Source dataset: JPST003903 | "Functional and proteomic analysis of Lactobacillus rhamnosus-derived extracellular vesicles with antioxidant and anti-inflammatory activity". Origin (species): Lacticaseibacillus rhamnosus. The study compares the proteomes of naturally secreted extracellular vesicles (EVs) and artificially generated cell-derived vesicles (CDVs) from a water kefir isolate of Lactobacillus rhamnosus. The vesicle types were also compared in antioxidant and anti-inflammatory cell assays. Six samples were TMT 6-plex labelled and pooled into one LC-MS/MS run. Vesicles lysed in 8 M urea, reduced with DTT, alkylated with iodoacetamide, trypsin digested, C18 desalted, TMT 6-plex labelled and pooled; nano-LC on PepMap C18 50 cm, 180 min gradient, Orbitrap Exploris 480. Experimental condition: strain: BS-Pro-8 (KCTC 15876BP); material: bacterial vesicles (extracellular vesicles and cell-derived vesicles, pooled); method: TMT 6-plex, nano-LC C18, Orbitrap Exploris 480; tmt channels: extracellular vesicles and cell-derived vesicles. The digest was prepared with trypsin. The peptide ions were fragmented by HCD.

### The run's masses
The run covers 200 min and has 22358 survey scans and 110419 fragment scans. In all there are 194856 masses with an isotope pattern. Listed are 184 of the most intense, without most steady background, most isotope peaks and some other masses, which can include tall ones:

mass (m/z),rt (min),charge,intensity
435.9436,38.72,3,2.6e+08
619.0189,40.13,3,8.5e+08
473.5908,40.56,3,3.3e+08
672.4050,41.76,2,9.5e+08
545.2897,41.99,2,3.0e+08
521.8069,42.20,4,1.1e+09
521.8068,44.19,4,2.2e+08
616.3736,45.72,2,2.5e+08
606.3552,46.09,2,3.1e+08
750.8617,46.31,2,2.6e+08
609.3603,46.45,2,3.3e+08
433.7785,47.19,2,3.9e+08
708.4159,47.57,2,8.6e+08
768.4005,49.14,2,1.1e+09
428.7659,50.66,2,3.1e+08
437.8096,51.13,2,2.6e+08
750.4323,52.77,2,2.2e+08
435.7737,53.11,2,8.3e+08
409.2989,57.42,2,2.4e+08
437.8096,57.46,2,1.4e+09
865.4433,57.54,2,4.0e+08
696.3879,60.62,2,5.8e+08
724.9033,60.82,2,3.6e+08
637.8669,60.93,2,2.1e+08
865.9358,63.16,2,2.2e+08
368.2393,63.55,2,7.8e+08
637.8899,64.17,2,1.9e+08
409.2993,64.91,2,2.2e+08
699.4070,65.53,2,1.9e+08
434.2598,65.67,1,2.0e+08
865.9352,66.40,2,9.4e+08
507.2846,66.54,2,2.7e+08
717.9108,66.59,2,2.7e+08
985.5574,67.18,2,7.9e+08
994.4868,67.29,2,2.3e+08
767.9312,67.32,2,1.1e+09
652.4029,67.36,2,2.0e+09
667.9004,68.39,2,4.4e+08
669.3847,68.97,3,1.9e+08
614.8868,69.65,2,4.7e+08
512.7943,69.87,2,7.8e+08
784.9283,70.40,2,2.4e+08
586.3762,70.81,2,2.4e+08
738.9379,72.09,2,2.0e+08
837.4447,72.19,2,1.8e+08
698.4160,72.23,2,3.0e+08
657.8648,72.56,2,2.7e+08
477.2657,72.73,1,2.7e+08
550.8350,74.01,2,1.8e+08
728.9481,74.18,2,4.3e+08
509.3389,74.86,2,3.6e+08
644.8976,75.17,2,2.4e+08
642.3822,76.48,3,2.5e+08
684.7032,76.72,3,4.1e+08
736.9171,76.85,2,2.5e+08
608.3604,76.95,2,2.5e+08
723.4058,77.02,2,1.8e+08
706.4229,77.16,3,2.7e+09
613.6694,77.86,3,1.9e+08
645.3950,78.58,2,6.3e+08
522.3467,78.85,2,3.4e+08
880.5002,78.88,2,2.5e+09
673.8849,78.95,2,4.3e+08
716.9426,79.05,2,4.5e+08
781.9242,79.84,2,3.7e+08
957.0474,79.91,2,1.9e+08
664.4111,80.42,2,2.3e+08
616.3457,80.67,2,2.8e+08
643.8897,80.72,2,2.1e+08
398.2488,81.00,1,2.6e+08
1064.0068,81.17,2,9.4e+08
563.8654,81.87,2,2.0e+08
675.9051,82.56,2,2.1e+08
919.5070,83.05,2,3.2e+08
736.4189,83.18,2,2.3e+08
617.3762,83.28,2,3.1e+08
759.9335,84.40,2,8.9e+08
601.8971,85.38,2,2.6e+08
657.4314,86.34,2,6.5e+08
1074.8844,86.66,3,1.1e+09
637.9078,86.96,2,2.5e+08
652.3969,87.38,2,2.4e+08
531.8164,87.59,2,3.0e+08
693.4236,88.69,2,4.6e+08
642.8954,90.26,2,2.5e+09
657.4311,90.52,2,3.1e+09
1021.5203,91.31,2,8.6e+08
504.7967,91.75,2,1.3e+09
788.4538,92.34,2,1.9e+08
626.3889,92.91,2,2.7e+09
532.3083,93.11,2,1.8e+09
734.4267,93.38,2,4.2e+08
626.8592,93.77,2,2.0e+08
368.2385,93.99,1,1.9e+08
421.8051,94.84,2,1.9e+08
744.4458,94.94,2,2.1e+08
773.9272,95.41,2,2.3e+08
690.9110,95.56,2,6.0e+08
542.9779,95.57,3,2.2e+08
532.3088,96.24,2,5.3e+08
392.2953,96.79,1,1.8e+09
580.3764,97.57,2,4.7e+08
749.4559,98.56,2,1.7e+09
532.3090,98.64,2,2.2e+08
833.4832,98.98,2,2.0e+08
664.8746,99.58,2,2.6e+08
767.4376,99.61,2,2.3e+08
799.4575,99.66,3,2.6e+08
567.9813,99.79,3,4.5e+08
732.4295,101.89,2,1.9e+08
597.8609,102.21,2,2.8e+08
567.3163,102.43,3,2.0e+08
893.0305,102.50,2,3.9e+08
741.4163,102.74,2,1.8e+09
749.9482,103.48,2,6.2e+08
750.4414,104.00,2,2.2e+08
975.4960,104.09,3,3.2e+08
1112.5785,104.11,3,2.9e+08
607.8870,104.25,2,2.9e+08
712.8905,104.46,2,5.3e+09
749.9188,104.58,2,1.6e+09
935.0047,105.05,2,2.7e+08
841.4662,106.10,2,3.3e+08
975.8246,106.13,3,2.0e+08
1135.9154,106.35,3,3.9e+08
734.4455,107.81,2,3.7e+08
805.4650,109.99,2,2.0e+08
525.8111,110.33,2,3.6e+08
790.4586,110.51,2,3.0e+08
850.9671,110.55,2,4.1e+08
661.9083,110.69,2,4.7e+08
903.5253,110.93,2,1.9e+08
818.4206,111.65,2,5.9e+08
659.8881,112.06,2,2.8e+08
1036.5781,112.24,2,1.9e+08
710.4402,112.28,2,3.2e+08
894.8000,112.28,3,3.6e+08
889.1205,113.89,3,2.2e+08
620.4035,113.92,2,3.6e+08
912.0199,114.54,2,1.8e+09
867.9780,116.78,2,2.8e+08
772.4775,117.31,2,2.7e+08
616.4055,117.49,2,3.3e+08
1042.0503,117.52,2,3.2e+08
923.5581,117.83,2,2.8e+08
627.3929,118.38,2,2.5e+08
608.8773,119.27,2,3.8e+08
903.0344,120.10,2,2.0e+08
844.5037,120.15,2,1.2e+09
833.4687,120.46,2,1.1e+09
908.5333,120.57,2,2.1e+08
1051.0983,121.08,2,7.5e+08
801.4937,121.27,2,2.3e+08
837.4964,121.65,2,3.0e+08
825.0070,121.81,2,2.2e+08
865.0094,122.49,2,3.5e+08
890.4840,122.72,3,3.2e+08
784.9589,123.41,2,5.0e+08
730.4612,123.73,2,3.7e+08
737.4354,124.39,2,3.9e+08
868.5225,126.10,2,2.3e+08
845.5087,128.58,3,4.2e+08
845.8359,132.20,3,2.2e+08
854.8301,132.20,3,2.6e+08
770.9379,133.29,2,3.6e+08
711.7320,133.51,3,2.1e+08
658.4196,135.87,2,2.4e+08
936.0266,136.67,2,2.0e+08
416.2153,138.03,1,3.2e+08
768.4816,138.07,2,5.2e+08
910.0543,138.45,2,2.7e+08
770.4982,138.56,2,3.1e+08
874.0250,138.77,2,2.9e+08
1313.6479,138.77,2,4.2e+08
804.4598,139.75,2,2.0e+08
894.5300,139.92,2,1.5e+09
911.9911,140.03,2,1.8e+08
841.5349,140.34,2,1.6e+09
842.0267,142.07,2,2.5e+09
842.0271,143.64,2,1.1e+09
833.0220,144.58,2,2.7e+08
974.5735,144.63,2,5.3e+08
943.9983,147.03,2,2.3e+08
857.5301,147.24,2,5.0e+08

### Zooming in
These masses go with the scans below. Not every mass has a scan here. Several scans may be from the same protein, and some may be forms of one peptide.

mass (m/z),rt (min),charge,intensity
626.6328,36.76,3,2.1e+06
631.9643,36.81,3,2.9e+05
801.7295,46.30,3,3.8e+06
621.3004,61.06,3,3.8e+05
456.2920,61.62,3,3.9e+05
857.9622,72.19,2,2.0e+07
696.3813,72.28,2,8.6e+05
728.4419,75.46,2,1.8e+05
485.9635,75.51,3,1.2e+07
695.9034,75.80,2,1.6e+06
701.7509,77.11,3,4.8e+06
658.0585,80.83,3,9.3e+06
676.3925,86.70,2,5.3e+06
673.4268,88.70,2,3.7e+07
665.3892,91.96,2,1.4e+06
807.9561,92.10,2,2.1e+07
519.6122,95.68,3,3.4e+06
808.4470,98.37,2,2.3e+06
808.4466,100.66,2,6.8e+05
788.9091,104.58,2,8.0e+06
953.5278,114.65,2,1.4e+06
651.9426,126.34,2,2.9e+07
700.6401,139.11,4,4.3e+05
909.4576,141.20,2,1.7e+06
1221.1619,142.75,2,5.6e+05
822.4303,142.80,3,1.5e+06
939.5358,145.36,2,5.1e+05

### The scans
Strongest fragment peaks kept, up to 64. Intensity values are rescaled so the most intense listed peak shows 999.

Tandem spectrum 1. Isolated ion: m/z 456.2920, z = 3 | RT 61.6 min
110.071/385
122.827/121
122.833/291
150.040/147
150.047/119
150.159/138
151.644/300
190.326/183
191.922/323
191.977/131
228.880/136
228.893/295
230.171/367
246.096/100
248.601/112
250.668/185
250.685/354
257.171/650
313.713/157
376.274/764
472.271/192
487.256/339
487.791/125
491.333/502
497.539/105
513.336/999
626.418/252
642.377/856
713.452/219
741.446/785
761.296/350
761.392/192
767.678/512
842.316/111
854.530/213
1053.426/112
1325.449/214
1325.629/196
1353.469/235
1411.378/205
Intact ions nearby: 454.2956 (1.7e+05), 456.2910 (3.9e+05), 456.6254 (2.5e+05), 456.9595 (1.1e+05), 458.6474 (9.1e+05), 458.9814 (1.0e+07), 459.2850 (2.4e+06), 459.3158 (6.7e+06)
Best candidate: (+229.16)-QGGLGVIHK(+229.16), probability 98%
From: Inosine-5'-monophosphate dehydrogenase (guaB, A0AAC9M2A7)
Peak identities:
imm. H: 110.071
tag ion: 230.171
y2++: 257.171
y3++: 313.713
y1: 376.274
b3: 472.271
y2: 513.336
y3: 626.418
b5: 642.377
a6: 713.452
b6: 741.446
b7: 854.530

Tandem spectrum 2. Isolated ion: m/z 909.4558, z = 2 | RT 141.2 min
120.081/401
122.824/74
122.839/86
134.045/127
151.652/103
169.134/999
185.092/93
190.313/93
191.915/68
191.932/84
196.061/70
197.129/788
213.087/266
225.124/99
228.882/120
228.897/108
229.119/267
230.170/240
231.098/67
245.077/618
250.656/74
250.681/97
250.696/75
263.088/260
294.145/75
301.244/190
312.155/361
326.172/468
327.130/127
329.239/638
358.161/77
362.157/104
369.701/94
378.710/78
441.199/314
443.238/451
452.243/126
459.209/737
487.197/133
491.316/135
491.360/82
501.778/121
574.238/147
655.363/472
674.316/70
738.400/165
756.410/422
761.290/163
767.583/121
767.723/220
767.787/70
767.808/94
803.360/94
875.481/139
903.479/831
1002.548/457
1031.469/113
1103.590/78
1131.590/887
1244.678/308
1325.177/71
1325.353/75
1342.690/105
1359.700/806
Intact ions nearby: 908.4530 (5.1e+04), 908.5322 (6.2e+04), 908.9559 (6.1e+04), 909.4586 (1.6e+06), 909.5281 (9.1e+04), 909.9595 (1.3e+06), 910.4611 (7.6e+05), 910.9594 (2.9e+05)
Best candidate: (+229.16)-VPNDTFVEIDPVED, probability 99%
From: Uncharacterized protein (HWN39_04850, A0A5R9D4T5)
Peak identities:
imm. F: 120.081
y1: 134.045
int. PV-CO: 169.134
int. DP-CO: 185.092
int. PV: 197.129
int. DP: 213.087
int. VE: 229.119
tag ion: 230.170
y2-H2O: 245.077
y2: 263.088
a1: 301.244
int. DPV: 312.155
int. IDP: 326.172
int. PND: 327.130
b1: 329.239
int. EID: 358.161
y3: 362.157
y4-H2O: 441.199
y4: 459.209
y5: 574.238
b4: 655.363
int. PNDTFV: 674.316
b5-H2O: 738.400
b5: 756.410
a6: 875.481
b6: 903.479
b7: 1002.548
a8: 1103.590
b8: 1131.590
b9: 1244.678
b10: 1359.700

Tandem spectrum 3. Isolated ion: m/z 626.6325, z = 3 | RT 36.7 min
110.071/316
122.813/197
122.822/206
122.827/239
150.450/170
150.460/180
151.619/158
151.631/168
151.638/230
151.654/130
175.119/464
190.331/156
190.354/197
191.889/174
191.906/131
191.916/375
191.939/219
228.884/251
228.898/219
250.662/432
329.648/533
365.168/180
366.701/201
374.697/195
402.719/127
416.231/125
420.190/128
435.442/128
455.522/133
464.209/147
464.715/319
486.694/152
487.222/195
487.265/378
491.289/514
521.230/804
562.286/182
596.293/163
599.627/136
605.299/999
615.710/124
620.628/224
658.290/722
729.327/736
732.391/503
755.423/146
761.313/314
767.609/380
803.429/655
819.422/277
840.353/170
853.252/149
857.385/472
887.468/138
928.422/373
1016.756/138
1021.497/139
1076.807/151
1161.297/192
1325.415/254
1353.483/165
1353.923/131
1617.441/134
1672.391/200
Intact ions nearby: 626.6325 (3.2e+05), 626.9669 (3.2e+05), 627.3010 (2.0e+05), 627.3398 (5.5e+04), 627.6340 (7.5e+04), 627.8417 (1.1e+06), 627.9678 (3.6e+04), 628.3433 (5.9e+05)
Best candidate: (+229.16)-GMGSLGAM(+15.99)AQAHGSSDR, probability 99%
From: Inosine-5'-monophosphate dehydrogenase (guaB, A0AAC9M2A7)
Peak identities:
imm. H: 110.071
y1: 175.119
y6++: 329.648
y7++: 365.168
y8-H2O++: 420.190
y4: 464.209
y9++: 464.715
y5: 521.230
b4: 562.286
prec-CH4SO+++: 605.299
prec-H2O+++: 620.628
y6: 658.290
y7: 729.327
b6: 732.391
b7: 803.429
y8-NH3: 840.353
y8: 857.385
y9: 928.422
b9: 1021.497

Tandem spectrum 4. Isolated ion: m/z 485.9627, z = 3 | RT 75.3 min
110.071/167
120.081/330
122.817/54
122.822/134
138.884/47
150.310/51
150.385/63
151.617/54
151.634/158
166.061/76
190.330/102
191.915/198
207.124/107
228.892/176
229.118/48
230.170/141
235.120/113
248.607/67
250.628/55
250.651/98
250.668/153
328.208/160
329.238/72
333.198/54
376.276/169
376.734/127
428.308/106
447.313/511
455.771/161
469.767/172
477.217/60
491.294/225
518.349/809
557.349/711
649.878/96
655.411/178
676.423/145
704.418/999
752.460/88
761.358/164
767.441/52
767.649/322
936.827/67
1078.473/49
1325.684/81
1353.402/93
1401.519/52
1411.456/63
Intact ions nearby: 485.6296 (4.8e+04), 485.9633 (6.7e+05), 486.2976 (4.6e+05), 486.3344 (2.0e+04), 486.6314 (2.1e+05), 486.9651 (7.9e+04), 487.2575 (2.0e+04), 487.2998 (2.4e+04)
Best candidate: (+229.16)-VVEFPHAAK(+229.16), probability 99%
From: Inosine-5'-monophosphate dehydrogenase (guaB, A0AAC9M2A7)
Peak identities:
imm. H: 110.071
imm. F: 120.081
int. PH-CO: 207.124
int. VE: 229.118
tag ion: 230.170
int. PH: 235.120
y4++: 328.208
b1: 329.238
y1: 376.276
y5++: 376.734
b2: 428.308
y2: 447.313
b6++: 469.767
y3: 518.349
b3: 557.349
y4: 655.411
a4: 676.423
b4: 704.418
y5: 752.460

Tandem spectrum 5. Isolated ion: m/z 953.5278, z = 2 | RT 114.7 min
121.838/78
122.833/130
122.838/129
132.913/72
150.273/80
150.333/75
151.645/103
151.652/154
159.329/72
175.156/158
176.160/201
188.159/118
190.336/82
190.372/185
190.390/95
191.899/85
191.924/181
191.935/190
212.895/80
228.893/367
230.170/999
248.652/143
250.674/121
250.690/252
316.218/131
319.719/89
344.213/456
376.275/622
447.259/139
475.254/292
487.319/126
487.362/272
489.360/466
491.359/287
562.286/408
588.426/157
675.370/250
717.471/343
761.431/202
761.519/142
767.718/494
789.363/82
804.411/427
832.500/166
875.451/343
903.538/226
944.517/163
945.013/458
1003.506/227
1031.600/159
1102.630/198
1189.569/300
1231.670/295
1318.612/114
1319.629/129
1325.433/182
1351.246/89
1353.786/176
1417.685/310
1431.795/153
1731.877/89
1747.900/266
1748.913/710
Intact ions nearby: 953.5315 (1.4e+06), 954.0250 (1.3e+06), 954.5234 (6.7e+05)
Best candidate: (+229.16)-NMSIEAQADEVLK(+229.16), probability 99%
From: Inosine-5'-monophosphate dehydrogenase (guaB, A0AAC9M2A7)
Peak identities:
tag ion: 230.170
a1: 316.218
b1: 344.213
y1: 376.275
a2: 447.259
b2: 475.254
y2: 489.360
b3: 562.286
y3: 588.426
b4: 675.370
y4: 717.471
b5: 804.411
y5: 832.500
b6: 875.451
y6: 903.538
prec-H2O++: 944.517
prec-NH3++: 945.013
b7: 1003.506
y7: 1031.600
y8: 1102.630
b9: 1189.569
y9: 1231.670
b10: 1318.612
b11: 1417.685
y11: 1431.795

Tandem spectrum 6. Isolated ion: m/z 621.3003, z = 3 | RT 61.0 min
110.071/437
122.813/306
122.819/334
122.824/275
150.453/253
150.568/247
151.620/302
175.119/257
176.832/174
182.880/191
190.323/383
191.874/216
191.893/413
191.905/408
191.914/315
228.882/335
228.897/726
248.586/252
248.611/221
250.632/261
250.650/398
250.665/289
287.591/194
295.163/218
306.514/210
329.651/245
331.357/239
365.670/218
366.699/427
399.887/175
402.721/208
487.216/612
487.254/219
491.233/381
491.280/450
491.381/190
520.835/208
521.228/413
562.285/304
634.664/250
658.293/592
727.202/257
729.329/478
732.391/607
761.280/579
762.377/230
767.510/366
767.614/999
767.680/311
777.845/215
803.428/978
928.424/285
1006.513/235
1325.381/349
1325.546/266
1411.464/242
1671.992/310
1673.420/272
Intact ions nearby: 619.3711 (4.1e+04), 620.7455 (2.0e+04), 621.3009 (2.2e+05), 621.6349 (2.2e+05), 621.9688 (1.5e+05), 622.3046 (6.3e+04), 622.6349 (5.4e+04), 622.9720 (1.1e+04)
Relative to scan 3, the neutral mass is about 16.00 Da lighter. The peaks in common include scan 3's b6, b7, y1, y5, y6, y6++, y7 and y9.
Best candidate: (+229.16)-GMGSLGAMAQAHGSSDR, probability 99%
From: Inosine-5'-monophosphate dehydrogenase (guaB, A0AAC9M2A7)
Peak identities:
imm. H: 110.071
y1: 175.119
y6++: 329.651
y5: 521.228
b4: 562.285
y6: 658.293
y7: 729.329
b6: 732.391
b7: 803.428
y9: 928.424

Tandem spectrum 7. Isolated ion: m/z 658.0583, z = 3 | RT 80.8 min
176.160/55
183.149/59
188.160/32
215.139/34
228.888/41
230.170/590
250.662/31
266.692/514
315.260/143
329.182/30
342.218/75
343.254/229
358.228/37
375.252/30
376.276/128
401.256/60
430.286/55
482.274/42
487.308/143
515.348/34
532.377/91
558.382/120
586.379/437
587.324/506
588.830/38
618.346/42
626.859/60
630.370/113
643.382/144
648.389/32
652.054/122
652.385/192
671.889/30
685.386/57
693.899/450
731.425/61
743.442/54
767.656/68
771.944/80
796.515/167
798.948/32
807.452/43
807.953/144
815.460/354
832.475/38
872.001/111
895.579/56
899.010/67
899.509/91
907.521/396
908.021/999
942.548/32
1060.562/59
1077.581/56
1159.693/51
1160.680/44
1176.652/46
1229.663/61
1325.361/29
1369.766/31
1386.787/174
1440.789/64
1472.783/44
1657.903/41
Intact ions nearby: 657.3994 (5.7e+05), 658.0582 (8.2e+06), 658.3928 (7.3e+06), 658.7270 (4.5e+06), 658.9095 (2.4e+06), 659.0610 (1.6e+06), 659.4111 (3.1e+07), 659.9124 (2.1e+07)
Best candidate: (+229.16)-ISGVPIVNNTTDRK(+229.16), probability 99%
From: Inosine-5'-monophosphate dehydrogenase (guaB, A0AAC9M2A7)
Peak identities:
tag ion: 230.170
y2++: 266.692
a1: 315.260
b1: 343.254
y1: 376.276
b2: 430.286
y6++: 482.274
b3: 487.308
y2-NH3: 515.348
y2: 532.377
a4: 558.382
b4: 586.379
y8++: 588.830
prec-H2O+++: 652.054
prec-NH3+++: 652.385
y10-NH3++: 685.386
y10++: 693.899
y4-NH3: 731.425
y12++: 771.944
b6: 796.515
b13++: 798.948
y13++: 815.460
y5-NH3: 832.475
b7: 895.579
y7-NH3: 1060.562
y7: 1077.581
y8: 1176.652
y10-NH3: 1369.766
y10: 1386.787
b12: 1440.789

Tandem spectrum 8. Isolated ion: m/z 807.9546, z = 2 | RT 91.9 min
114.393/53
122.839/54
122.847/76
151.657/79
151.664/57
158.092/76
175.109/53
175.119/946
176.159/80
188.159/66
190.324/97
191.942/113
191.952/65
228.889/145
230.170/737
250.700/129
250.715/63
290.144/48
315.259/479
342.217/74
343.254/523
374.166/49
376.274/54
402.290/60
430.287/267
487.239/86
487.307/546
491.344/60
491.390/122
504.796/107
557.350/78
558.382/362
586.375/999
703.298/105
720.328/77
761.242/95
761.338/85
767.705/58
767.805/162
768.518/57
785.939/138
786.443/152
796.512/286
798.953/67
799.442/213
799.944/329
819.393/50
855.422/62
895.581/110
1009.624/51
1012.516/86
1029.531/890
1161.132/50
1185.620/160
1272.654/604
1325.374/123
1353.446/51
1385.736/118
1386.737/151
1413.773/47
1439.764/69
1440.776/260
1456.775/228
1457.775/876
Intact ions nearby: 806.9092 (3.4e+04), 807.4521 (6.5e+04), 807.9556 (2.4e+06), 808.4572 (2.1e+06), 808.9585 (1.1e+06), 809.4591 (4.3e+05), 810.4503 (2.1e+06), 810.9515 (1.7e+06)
Against scan 7, the neutral mass is about 357.26 Da lighter. Shared peaks include scan 7's b1, b2, b3, b4, b6, b7 and b12. Moved by the same mass: scan 7's y2 to 175.119 (y1 here), y7 to 720.328 (y6 here), y8 to 819.393 (y7 here), y10 to 1029.531 (y9 here).
Best candidate: (+229.16)-ISGVPIVNNTTDR, probability 99%
From: Inosine-5'-monophosphate dehydrogenase (guaB, A0AAC9M2A7)
Peak identities:
y1-NH3: 158.092
y1: 175.119
tag ion: 230.170
y2: 290.144
a1: 315.259
b1: 343.254
y3-NH3: 374.166
a2: 402.290
b2: 430.287
b3: 487.307
a4: 558.382
b4: 586.375
y6-NH3: 703.298
y6: 720.328
a6: 768.518
b6: 796.512
prec-H2O++: 798.953
prec-NH3++: 799.442
prec-NH3++ isotope: 799.944
y7: 819.393
b7: 895.581
b8: 1009.624
y9: 1029.531
y11: 1185.620
y12: 1272.654
b12: 1440.776

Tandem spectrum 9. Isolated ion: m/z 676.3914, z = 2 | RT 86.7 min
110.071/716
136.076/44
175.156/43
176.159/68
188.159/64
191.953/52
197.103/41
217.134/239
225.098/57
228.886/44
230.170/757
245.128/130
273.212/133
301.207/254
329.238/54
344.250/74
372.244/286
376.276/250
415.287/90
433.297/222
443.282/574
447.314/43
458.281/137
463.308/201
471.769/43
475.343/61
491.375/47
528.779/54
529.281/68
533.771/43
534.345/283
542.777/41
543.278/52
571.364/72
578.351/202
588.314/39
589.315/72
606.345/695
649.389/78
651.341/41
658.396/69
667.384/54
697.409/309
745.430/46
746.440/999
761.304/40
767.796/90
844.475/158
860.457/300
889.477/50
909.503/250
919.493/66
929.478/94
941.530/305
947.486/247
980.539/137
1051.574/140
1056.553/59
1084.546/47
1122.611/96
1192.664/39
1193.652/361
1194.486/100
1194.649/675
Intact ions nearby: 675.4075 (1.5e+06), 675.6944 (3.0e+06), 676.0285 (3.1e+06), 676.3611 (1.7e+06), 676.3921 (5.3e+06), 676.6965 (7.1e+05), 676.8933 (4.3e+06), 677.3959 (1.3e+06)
Best candidate: (+229.16)-AAAYPWSK(+229.16), probability 99%
From: Uncharacterized protein (HWN39_04850, A0A5R9D4T5)
Peak identities:
imm. Y: 136.076
tag ion: 230.170
a1: 273.212
b1: 301.207
a2: 344.250
b2: 372.244
y1: 376.276
a3: 415.287
b3: 443.282
y2: 463.308
a4: 578.351
b4: 606.345
y3: 649.389
prec-H2O++: 667.384
y4: 746.440
b6: 889.477
y5: 909.503
y6: 980.539
y7: 1051.574
Likely interfering peptide: (+229.16)-VEISSDSHPFYTGK(+229.16) (3+), giving y2 433.297, b2 458.281, y3 534.345, b3 571.364, b4 658.396, y4 697.409, b5 745.430, y5 844.475, b6 860.457, y6 941.530, b7 947.486, b8 1084.546

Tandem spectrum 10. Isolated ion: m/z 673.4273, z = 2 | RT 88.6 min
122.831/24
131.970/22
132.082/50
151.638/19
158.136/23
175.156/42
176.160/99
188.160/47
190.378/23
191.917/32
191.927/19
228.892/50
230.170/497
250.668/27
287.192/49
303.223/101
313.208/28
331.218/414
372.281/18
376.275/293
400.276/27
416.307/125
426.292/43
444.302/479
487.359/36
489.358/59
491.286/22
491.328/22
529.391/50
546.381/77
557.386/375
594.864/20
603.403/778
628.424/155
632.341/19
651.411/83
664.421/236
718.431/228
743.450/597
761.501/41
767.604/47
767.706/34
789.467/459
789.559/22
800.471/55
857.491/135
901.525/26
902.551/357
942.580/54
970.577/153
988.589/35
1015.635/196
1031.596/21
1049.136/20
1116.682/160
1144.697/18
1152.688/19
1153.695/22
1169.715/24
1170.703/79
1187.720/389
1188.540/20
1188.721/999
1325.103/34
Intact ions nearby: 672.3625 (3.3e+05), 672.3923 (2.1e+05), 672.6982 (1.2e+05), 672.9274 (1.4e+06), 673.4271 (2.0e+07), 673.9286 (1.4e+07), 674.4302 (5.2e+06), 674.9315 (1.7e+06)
Best candidate: (+229.16)-TIIADGGIK(+229.16), probability 99%
From: Inosine-5'-monophosphate dehydrogenase (guaB, A0AAC9M2A7)
Peak identities:
tag ion: 230.170
a1: 303.223
b1: 331.218
y1: 376.275
a2: 416.307
b2-H2O: 426.292
b2: 444.302
y2: 489.358
a3: 529.391
y3: 546.381
b3: 557.386
y4: 603.403
b4: 628.424
prec-H2O++: 664.421
y5: 718.431
b5: 743.450
y6: 789.467
b6: 800.471
b7: 857.491
y7: 902.551
a8: 942.580
b8: 970.577
y8: 1015.635

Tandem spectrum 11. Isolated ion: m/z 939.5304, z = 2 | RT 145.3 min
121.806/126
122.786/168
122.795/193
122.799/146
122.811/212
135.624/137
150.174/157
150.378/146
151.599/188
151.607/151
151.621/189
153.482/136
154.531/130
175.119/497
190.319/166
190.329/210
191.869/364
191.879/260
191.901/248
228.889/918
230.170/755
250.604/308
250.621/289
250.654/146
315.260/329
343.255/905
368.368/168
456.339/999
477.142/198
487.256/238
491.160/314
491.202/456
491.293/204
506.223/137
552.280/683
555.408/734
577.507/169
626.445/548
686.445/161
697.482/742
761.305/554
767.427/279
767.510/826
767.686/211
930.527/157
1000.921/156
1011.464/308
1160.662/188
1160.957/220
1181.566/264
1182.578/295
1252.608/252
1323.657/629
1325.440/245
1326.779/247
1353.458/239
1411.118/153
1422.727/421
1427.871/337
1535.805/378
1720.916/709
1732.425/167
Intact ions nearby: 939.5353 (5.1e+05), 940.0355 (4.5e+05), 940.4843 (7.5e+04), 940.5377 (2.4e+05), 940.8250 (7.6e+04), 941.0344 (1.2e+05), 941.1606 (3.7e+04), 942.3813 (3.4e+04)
Best candidate: (+229.16)-LLVAAAVGVTSDTFER, probability 99%
From: Inosine-5'-monophosphate dehydrogenase (guaB, A0AAC9M2A7)
Peak identities:
y1: 175.119
tag ion: 230.170
a1: 315.260
b1: 343.255
b2: 456.339
y4: 552.280
b3: 555.408
b4: 626.445
b5: 697.482
prec-H2O++: 930.527
y12: 1252.608
y13: 1323.657
b12: 1326.779
y14: 1422.727
y15: 1535.805

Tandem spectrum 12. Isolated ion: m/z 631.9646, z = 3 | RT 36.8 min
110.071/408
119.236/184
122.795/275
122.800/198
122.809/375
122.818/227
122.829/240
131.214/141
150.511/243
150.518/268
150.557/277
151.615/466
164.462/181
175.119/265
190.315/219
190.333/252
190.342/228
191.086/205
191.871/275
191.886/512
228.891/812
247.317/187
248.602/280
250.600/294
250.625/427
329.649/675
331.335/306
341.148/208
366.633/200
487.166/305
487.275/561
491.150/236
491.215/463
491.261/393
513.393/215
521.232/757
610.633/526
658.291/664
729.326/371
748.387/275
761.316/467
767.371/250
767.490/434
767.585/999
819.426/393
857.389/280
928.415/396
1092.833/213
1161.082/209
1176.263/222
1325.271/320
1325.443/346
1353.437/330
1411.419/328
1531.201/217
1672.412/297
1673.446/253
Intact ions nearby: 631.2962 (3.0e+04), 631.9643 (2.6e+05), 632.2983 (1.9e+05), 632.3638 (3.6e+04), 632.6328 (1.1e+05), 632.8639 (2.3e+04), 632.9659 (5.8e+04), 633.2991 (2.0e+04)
Compared with scan 3, this peptide measures about 16.00 Da heavier. The peaks in common include scan 3's y1, y5, y6, y6++, y7 and y8. Shifted by that mass: scan 3's b6 to 748.387, b7 to 819.426.
Best candidate: (+229.16)-GM(+15.99)GSLGAM(+15.99)AQAHGSSDR, probability 99%
From: Inosine-5'-monophosphate dehydrogenase (guaB, A0AAC9M2A7)
Peak identities:
imm. H: 110.071
y1: 175.119
y6++: 329.649
y5: 521.232
prec-CH4SO+++: 610.633
y6: 658.291
y7: 729.326
b6: 748.387
b7: 819.426
y8: 857.389

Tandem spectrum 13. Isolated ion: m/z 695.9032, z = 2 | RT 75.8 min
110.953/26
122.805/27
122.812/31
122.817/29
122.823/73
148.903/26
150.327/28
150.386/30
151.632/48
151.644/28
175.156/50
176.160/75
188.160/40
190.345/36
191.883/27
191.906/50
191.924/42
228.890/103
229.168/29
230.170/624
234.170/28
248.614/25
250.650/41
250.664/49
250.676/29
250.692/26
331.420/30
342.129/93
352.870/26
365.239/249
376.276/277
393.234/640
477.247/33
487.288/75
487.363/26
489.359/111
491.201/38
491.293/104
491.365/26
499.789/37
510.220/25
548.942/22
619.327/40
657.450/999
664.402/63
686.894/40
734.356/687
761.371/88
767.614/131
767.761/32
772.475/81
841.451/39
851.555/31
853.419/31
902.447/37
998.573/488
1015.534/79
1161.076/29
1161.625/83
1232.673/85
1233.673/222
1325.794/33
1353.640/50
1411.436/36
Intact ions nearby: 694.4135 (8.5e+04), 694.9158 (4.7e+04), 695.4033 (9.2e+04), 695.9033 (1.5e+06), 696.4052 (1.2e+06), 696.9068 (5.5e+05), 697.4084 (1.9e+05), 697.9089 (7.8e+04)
Best candidate: (+229.16)-YPEDPAIK(+229.16), probability 60%
From: KxYKxGKxW signal peptide domain-containing protein (E6L36_06880, A0A853J2C3), if the peptide is right
Peak identities:
tag ion: 230.170
int. PED: 342.129
a1: 365.239
y1: 376.276
b1: 393.234
y2: 489.359
y7++: 499.789
int. PEDPA: 510.220
b3: 619.327
y4: 657.450
prec-H2O++: 686.894
b4: 734.356
y5: 772.475
b6: 902.447
y7: 998.573
b7: 1015.534

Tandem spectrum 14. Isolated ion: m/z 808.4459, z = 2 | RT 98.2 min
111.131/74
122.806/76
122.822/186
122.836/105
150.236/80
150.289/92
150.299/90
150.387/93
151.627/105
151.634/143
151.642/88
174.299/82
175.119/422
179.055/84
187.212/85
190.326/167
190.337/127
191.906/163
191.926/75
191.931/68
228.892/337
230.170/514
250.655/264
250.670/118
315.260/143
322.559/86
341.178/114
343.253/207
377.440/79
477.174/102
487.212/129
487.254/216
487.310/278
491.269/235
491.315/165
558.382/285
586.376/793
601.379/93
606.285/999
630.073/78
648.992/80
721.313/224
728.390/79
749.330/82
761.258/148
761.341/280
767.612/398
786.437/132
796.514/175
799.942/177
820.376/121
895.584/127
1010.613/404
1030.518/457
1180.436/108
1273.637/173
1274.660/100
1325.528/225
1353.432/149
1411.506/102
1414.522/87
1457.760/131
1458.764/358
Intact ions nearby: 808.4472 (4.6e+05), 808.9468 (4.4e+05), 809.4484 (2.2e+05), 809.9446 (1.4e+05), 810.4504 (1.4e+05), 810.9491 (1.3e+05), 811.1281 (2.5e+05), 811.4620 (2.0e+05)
Compared with scan 8, this peptide measures about 0.98 Da heavier. The peaks in common include scan 8's b1, b3, b4, b6, b7 and y1. Shifted by that mass: that scan's b8 to 1010.613, y6 to 721.313, y7 to 820.376, y9 to 1030.518, y12 to 1273.637.
Best candidate: (+229.16)-ISGVPIVN(+0.98)NTTDR, probability 99%
From: Inosine-5'-monophosphate dehydrogenase (guaB, A0AAC9M2A7)
Peak identities:
y1: 175.119
tag ion: 230.170
a1: 315.260
b1: 343.253
b3: 487.310
a4: 558.382
b4: 586.376
y5: 606.285
y6: 721.313
b6: 796.514
prec-NH3++: 799.942
y7: 820.376
b7: 895.584
b8: 1010.613
y9: 1030.518
y12: 1273.637

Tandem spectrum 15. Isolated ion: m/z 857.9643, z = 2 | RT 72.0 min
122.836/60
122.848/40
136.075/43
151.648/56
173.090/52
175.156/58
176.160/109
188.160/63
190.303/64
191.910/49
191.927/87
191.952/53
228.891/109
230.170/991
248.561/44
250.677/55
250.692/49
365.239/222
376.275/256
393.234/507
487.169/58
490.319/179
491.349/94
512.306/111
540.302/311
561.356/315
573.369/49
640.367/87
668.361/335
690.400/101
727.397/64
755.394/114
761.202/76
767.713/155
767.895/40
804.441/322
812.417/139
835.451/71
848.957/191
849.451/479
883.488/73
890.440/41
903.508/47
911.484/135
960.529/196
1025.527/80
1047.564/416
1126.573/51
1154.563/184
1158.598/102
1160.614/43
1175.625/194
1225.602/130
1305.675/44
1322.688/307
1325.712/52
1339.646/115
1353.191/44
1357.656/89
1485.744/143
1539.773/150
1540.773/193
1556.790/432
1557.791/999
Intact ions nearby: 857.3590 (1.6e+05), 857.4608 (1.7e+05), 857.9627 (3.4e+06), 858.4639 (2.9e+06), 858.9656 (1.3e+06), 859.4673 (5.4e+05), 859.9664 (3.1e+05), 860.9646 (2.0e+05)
Best candidate: (+229.16)-YFQSGVNEANK(+229.16), probability 99%
From: Inosine-5'-monophosphate dehydrogenase (guaB, A0AAC9M2A7)
Peak identities:
imm. Y: 136.075
tag ion: 230.170
a1: 365.239
y1: 376.275
b1: 393.234
y2: 490.319
a2: 512.306
b2: 540.302
y3: 561.356
a3: 640.367
b3: 668.361
y4: 690.400
a4: 727.397
b4: 755.394
y5: 804.441
b5: 812.417
prec-H2O++: 848.957
prec-NH3++: 849.451
a6: 883.488
y6: 903.508
b6: 911.484
y7: 960.529
b7: 1025.527
y8: 1047.564
a8: 1126.573
b8: 1154.563
y9-NH3: 1158.598
y9: 1175.625
b9: 1225.602
y10-NH3: 1305.675
y10: 1322.688
b10: 1339.646

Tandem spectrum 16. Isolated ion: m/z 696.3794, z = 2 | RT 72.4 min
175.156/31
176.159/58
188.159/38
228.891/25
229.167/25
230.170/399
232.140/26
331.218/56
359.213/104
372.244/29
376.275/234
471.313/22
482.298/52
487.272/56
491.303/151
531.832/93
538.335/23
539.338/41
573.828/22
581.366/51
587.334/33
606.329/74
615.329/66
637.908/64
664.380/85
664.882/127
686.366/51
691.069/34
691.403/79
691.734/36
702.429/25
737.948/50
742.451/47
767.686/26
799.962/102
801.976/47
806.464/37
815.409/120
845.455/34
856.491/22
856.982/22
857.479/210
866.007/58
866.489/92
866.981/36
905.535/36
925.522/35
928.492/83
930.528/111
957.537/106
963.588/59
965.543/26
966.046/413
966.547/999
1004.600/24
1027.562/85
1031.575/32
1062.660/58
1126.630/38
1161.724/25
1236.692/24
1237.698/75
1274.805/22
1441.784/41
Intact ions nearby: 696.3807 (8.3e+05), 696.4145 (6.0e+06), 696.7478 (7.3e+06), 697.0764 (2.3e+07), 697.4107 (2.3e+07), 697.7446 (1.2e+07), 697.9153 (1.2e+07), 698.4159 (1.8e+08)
Best candidate: unidentified
A peptide near this m/z would explain some peaks: (+229.16)-EQQAELVVK(+229.16)DDK(+229.16) (3+), giving y1 376.275, b2 487.272, y2 491.303, y3 606.329, b3 615.329, b4 686.366, b5 815.409, b6 928.492, y4 963.588, b7 1027.562, y5 1062.660, b8 1126.630, y6 1161.724, y7 1274.805

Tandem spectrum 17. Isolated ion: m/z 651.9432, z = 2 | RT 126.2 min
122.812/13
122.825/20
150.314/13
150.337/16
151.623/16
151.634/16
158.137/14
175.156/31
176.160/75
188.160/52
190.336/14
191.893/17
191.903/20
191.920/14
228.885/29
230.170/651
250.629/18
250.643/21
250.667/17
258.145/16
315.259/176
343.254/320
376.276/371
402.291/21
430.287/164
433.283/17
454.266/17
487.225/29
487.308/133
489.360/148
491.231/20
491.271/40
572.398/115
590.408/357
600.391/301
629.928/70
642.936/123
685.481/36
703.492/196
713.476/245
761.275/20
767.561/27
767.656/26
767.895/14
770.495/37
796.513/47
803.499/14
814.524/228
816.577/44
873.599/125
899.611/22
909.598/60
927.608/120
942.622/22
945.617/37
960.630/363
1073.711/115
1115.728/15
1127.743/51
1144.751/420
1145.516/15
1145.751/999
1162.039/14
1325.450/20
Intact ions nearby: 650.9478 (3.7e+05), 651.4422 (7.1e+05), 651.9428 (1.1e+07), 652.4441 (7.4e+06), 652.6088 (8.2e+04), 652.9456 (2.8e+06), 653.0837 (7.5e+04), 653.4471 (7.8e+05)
Best candidate: (+229.16)-LSGLITIK(+229.16), probability 99%
From: Inosine-5'-monophosphate dehydrogenase (guaB, A0AAC9M2A7)
Peak identities:
tag ion: 230.170
int. SGL: 258.145
a1: 315.259
b1: 343.254
y1: 376.276
a2: 402.291
b2: 430.287
b3: 487.308
y2: 489.360
y3-H2O: 572.398
y3: 590.408
b4: 600.391
prec-H2O++: 642.936
y4-H2O: 685.481
y4: 703.492
b5: 713.476
b6-H2O: 796.513
b6: 814.524
y5: 816.577
y6: 873.599
a7: 899.611
b7-H2O: 909.598
b7: 927.608
y7-H2O: 942.622
y7: 960.630

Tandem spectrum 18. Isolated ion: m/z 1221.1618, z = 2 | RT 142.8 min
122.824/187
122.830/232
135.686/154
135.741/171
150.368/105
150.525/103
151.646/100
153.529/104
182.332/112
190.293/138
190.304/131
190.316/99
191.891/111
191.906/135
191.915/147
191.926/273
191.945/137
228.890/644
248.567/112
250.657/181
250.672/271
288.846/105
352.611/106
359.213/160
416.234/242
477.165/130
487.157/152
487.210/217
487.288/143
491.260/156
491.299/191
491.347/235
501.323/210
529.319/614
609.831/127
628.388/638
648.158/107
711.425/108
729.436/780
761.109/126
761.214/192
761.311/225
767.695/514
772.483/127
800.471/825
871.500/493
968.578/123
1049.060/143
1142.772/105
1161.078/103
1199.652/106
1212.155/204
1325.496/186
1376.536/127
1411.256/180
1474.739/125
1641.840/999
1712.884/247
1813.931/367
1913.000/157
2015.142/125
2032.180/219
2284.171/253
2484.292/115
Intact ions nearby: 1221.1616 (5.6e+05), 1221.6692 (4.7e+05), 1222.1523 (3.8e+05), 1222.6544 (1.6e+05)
Best candidate: (+229.16)-EGLVTAPAGTSIEDAEAILQAR, probability 85%
From: Inosine-5'-monophosphate dehydrogenase (guaB, A0AAC9M2A7)
Peak identities:
b1: 359.213
b2: 416.234
a3: 501.323
b3: 529.319
b4: 628.388
b5-H2O: 711.425
b5: 729.436
a6: 772.483
b6: 800.471
y8: 871.500
prec-H2O++: 1212.155
y17: 1712.884
y18: 1813.931
y19: 1913.000

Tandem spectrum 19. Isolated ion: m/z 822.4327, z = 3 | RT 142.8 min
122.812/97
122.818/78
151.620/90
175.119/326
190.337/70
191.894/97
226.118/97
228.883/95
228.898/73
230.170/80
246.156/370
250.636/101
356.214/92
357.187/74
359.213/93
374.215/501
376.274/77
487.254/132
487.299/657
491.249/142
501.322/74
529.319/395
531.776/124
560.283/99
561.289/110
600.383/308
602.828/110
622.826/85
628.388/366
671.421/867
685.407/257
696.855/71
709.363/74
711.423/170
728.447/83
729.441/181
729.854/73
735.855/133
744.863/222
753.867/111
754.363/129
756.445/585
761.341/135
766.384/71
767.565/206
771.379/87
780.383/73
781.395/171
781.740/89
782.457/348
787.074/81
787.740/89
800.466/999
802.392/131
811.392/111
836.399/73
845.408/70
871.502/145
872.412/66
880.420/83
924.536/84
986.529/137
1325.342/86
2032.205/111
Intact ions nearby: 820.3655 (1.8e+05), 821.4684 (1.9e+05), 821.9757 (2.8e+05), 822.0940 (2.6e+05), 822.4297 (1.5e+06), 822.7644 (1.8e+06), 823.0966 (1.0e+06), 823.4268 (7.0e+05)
Compared with scan 18, this peptide measures about 23.97 Da heavier. Recurring here: scan 18's b1, b3, b4, b5, b6 and y8.
Best candidate: (+229.16)-EGLVTAPAGTSIEDAEAILQAR, carrying an aluminium ion in place of three protons (+23.958 Da) at an undetermined site, probability 90%
From: Inosine-5'-monophosphate dehydrogenase (guaB, A0AAC9M2A7)
Peak identities:
y1: 175.119
int. PAG: 226.118
tag ion: 230.170
y2: 246.156
y3-NH3: 357.187
b1: 359.213
y3: 374.215
y4: 487.299
a3: 501.322
b3: 529.319
y5: 600.383
b4: 628.388
y6: 671.421
b5-H2O: 711.423
b5: 729.441
b6-H2O: 782.457
b6: 800.466
y8: 871.502
y9: 986.529

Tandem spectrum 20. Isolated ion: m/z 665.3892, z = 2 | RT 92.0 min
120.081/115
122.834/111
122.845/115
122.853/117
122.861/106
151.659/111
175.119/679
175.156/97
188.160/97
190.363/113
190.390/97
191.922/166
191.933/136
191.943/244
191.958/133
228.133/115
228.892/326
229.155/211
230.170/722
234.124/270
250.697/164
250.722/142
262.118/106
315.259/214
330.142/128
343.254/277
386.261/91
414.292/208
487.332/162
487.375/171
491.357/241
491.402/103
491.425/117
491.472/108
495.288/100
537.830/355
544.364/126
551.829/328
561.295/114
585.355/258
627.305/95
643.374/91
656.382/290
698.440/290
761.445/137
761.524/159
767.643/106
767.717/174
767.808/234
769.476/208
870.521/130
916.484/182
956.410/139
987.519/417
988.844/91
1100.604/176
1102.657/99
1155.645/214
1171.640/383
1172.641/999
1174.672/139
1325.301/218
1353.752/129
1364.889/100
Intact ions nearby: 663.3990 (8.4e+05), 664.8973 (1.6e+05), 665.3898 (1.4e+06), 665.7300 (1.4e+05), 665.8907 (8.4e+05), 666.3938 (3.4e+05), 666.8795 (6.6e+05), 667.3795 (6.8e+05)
Best candidate: (+229.16)-LAGNIATLGDR, probability 99%
From: KxYKxGKxW signal peptide domain-containing protein (E6L36_06880, A0A853J2C3)
Peak identities:
y1: 175.119
tag ion: 230.170
a1: 315.259
y3-NH3: 330.142
b1: 343.254
b2: 414.292
y5: 561.295
b4: 585.355
prec-H2O++: 656.382
b5: 698.440
b6: 769.476
b7: 870.521
y9: 916.484
y10: 987.519
b10: 1155.645

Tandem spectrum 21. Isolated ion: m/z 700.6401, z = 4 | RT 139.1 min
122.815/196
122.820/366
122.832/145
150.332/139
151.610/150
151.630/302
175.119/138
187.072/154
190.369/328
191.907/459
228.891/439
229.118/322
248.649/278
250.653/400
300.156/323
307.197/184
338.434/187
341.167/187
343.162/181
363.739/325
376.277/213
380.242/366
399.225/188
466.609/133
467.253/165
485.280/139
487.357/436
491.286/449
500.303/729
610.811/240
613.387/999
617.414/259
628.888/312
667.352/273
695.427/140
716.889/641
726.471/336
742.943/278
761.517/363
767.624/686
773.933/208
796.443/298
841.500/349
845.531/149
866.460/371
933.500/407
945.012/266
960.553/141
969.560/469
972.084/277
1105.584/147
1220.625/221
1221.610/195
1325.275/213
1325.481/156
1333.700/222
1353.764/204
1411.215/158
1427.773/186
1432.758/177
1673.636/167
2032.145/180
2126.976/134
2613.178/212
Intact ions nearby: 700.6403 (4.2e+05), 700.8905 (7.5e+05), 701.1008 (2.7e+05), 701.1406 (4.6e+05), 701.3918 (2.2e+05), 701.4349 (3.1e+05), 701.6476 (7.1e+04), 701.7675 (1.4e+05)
Best candidate: (+229.16)-AQALLDAGVDAIVIDTAHGHSAGVIR, probability 99%
From: Inosine-5'-monophosphate dehydrogenase (guaB, A0AAC9M2A7)
Peak identities:
y1: 175.119
int. LDA: 300.156
int. DAGV: 343.162
int. VDAI: 399.225
y9++: 467.253
b3: 500.303
y12++: 610.811
b4: 613.387
y13++: 667.352
y14++: 716.889
b5: 726.471
y8: 796.443
b6: 841.500
y17++: 866.460
y9: 933.500
b8: 969.560
y11: 1105.584
y12: 1220.625
y13: 1333.700
y14: 1432.758

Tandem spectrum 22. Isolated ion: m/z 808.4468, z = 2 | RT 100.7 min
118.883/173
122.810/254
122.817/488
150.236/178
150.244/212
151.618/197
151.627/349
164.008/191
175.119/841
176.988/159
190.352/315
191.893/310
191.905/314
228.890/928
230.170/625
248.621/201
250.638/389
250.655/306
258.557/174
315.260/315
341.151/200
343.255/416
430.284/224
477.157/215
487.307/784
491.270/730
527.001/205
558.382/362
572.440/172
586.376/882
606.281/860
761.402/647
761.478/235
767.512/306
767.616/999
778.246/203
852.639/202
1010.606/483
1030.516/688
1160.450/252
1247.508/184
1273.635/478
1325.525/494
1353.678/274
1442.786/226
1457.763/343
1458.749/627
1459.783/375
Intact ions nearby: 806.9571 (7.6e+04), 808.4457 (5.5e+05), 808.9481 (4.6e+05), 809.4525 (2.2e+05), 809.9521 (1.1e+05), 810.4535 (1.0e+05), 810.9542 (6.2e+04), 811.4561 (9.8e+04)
Same precursor as scan 14, but 2 min later. The peaks in common include scan 14's b1, b3, b4, b8, y1, y5, y9 and y12.
Best candidate: (+229.16)-ISGVPIVN(+0.98)NTTDR, probability 99%
From: Inosine-5'-monophosphate dehydrogenase (guaB, A0AAC9M2A7)
Peak identities:
y1: 175.119
tag ion: 230.170
a1: 315.260
b1: 343.255
b2: 430.284
b3: 487.307
a4: 558.382
b4: 586.376
y5: 606.281
b8: 1010.606
y9: 1030.516
y12: 1273.635

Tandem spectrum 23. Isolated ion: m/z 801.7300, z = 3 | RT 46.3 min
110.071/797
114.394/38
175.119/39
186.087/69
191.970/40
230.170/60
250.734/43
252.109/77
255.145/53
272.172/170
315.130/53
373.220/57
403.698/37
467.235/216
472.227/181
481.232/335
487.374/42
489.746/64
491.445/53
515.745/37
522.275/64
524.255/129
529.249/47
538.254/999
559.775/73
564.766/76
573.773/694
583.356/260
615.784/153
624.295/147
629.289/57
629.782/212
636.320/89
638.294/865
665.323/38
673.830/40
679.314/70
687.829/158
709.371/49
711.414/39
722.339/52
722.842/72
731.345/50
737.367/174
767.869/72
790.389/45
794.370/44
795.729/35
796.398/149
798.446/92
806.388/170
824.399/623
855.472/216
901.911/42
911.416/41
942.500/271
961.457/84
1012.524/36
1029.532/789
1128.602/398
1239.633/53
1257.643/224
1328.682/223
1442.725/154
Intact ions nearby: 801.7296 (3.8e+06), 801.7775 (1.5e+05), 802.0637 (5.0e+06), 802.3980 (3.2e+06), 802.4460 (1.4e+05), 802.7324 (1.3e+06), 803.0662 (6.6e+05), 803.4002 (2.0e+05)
Best candidate: (+229.16)-YENTSHNAEVSSGSQPLTPR, probability 99%
From: Uncharacterized protein (HWN39_04850, A0A5R9D4T5)
Peak identities:
imm. H: 110.071
y1: 175.119
int. NA: 186.087
tag ion: 230.170
int. HN: 252.109
y2-NH3: 255.145
y2: 272.172
int. NAE: 315.130
y3: 373.220
b6-H2O++: 472.227
b6++: 481.232
b2: 522.275
b7-H2O++: 529.249
b7++: 538.254
b8-H2O++: 564.766
b8++: 573.773
y5: 583.356
b9-H2O++: 629.289
b9-NH3++: 629.782
b3: 636.320
b9++: 638.294
b10-NH3++: 679.314
b10++: 687.829
a4: 709.371
y6: 711.414
b11-H2O++: 722.339
b11-H2O++ isotope: 722.842
b11++: 731.345
b4: 737.367
y15++: 790.389
b13-H2O++: 794.370
prec-H2O+++: 795.729
y7: 798.446
b5-H2O: 806.388
b5: 824.399
y8: 855.472
b15-H2O++: 901.911
y9: 942.500
b6: 961.457
y10: 1029.532
y11: 1128.602
y12-H2O: 1239.633
y12: 1257.643
y13: 1328.682
y14: 1442.725

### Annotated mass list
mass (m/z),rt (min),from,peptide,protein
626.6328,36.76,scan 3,(+229.16)-GMGSLGAM(+15.99)AQAHGSSDR,guaB
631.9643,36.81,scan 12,(+229.16)-GM(+15.99)GSLGAM(+15.99)AQAHGSSDR,guaB
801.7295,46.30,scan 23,(+229.16)-YENTSHNAEVSSGSQPLTPR,Uncharacterized protein (A0A5R9D4T5)
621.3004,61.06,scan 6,(+229.16)-GMGSLGAMAQAHGSSDR,guaB
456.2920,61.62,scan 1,(+229.16)-QGGLGVIHK(+229.16),guaB
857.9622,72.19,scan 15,(+229.16)-YFQSGVNEANK(+229.16),guaB
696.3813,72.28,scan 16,unlabelled,-
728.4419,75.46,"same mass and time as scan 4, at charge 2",(+229.16)-VVEFPHAAK(+229.16),guaB
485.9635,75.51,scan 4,(+229.16)-VVEFPHAAK(+229.16),guaB
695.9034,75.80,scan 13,(+229.16)-YPEDPAIK(+229.16) (uncertain),"KxYKxGKxW signal peptide domain-containing protein (A0A853J2C3), if the peptide is right"
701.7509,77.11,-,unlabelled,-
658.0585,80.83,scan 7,(+229.16)-ISGVPIVNNTTDRK(+229.16),guaB
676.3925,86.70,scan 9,(+229.16)-AAAYPWSK(+229.16),Uncharacterized protein (A0A5R9D4T5)
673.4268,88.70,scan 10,(+229.16)-TIIADGGIK(+229.16),guaB
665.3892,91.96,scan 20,(+229.16)-LAGNIATLGDR,KxYKxGKxW signal peptide domain-containing protein (A0A853J2C3)
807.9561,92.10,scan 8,(+229.16)-ISGVPIVNNTTDR,guaB
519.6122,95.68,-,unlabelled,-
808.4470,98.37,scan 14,(+229.16)-ISGVPIVN(+0.98)NTTDR,guaB
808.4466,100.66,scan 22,(+229.16)-ISGVPIVN(+0.98)NTTDR,guaB
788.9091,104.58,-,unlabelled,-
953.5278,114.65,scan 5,(+229.16)-NMSIEAQADEVLK(+229.16),guaB
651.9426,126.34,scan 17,(+229.16)-LSGLITIK(+229.16),guaB
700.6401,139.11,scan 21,(+229.16)-AQALLDAGVDAIVIDTAHGHSAGVIR,guaB
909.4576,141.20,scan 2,(+229.16)-VPNDTFVEIDPVED,Uncharacterized protein (A0A5R9D4T5)
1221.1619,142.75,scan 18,(+229.16)-EGLVTAPAGTSIEDAEAILQAR,guaB
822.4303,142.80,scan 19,(+229.16)-EGLVTAPAGTSIEDAEAILQAR with an aluminium ion in place of three protons (+23.958 Da) (unlocalised),guaB
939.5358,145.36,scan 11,(+229.16)-LLVAAAVGVTSDTFER,guaB

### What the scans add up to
- Scans 1, 3, 4, 5, 6, 7, 8, 10, 11, 12, 14, 15, 17, 18, 19, 21 and 22: 12 peptides of Inosine-5'-monophosphate dehydrogenase (guaB, A0AAC9M2A7). These scans cover residues 68-89, 122-135, 162-183, 197-204, 209-217, 223-264, 339-347 and 392-419 of its 495 residues.
- Scans 2, 9 and 23: 3 peptides of Uncharacterized protein (HWN39_04850, A0A5R9D4T5). These scans cover residues 124-151 and 197-210 of its 210 residues.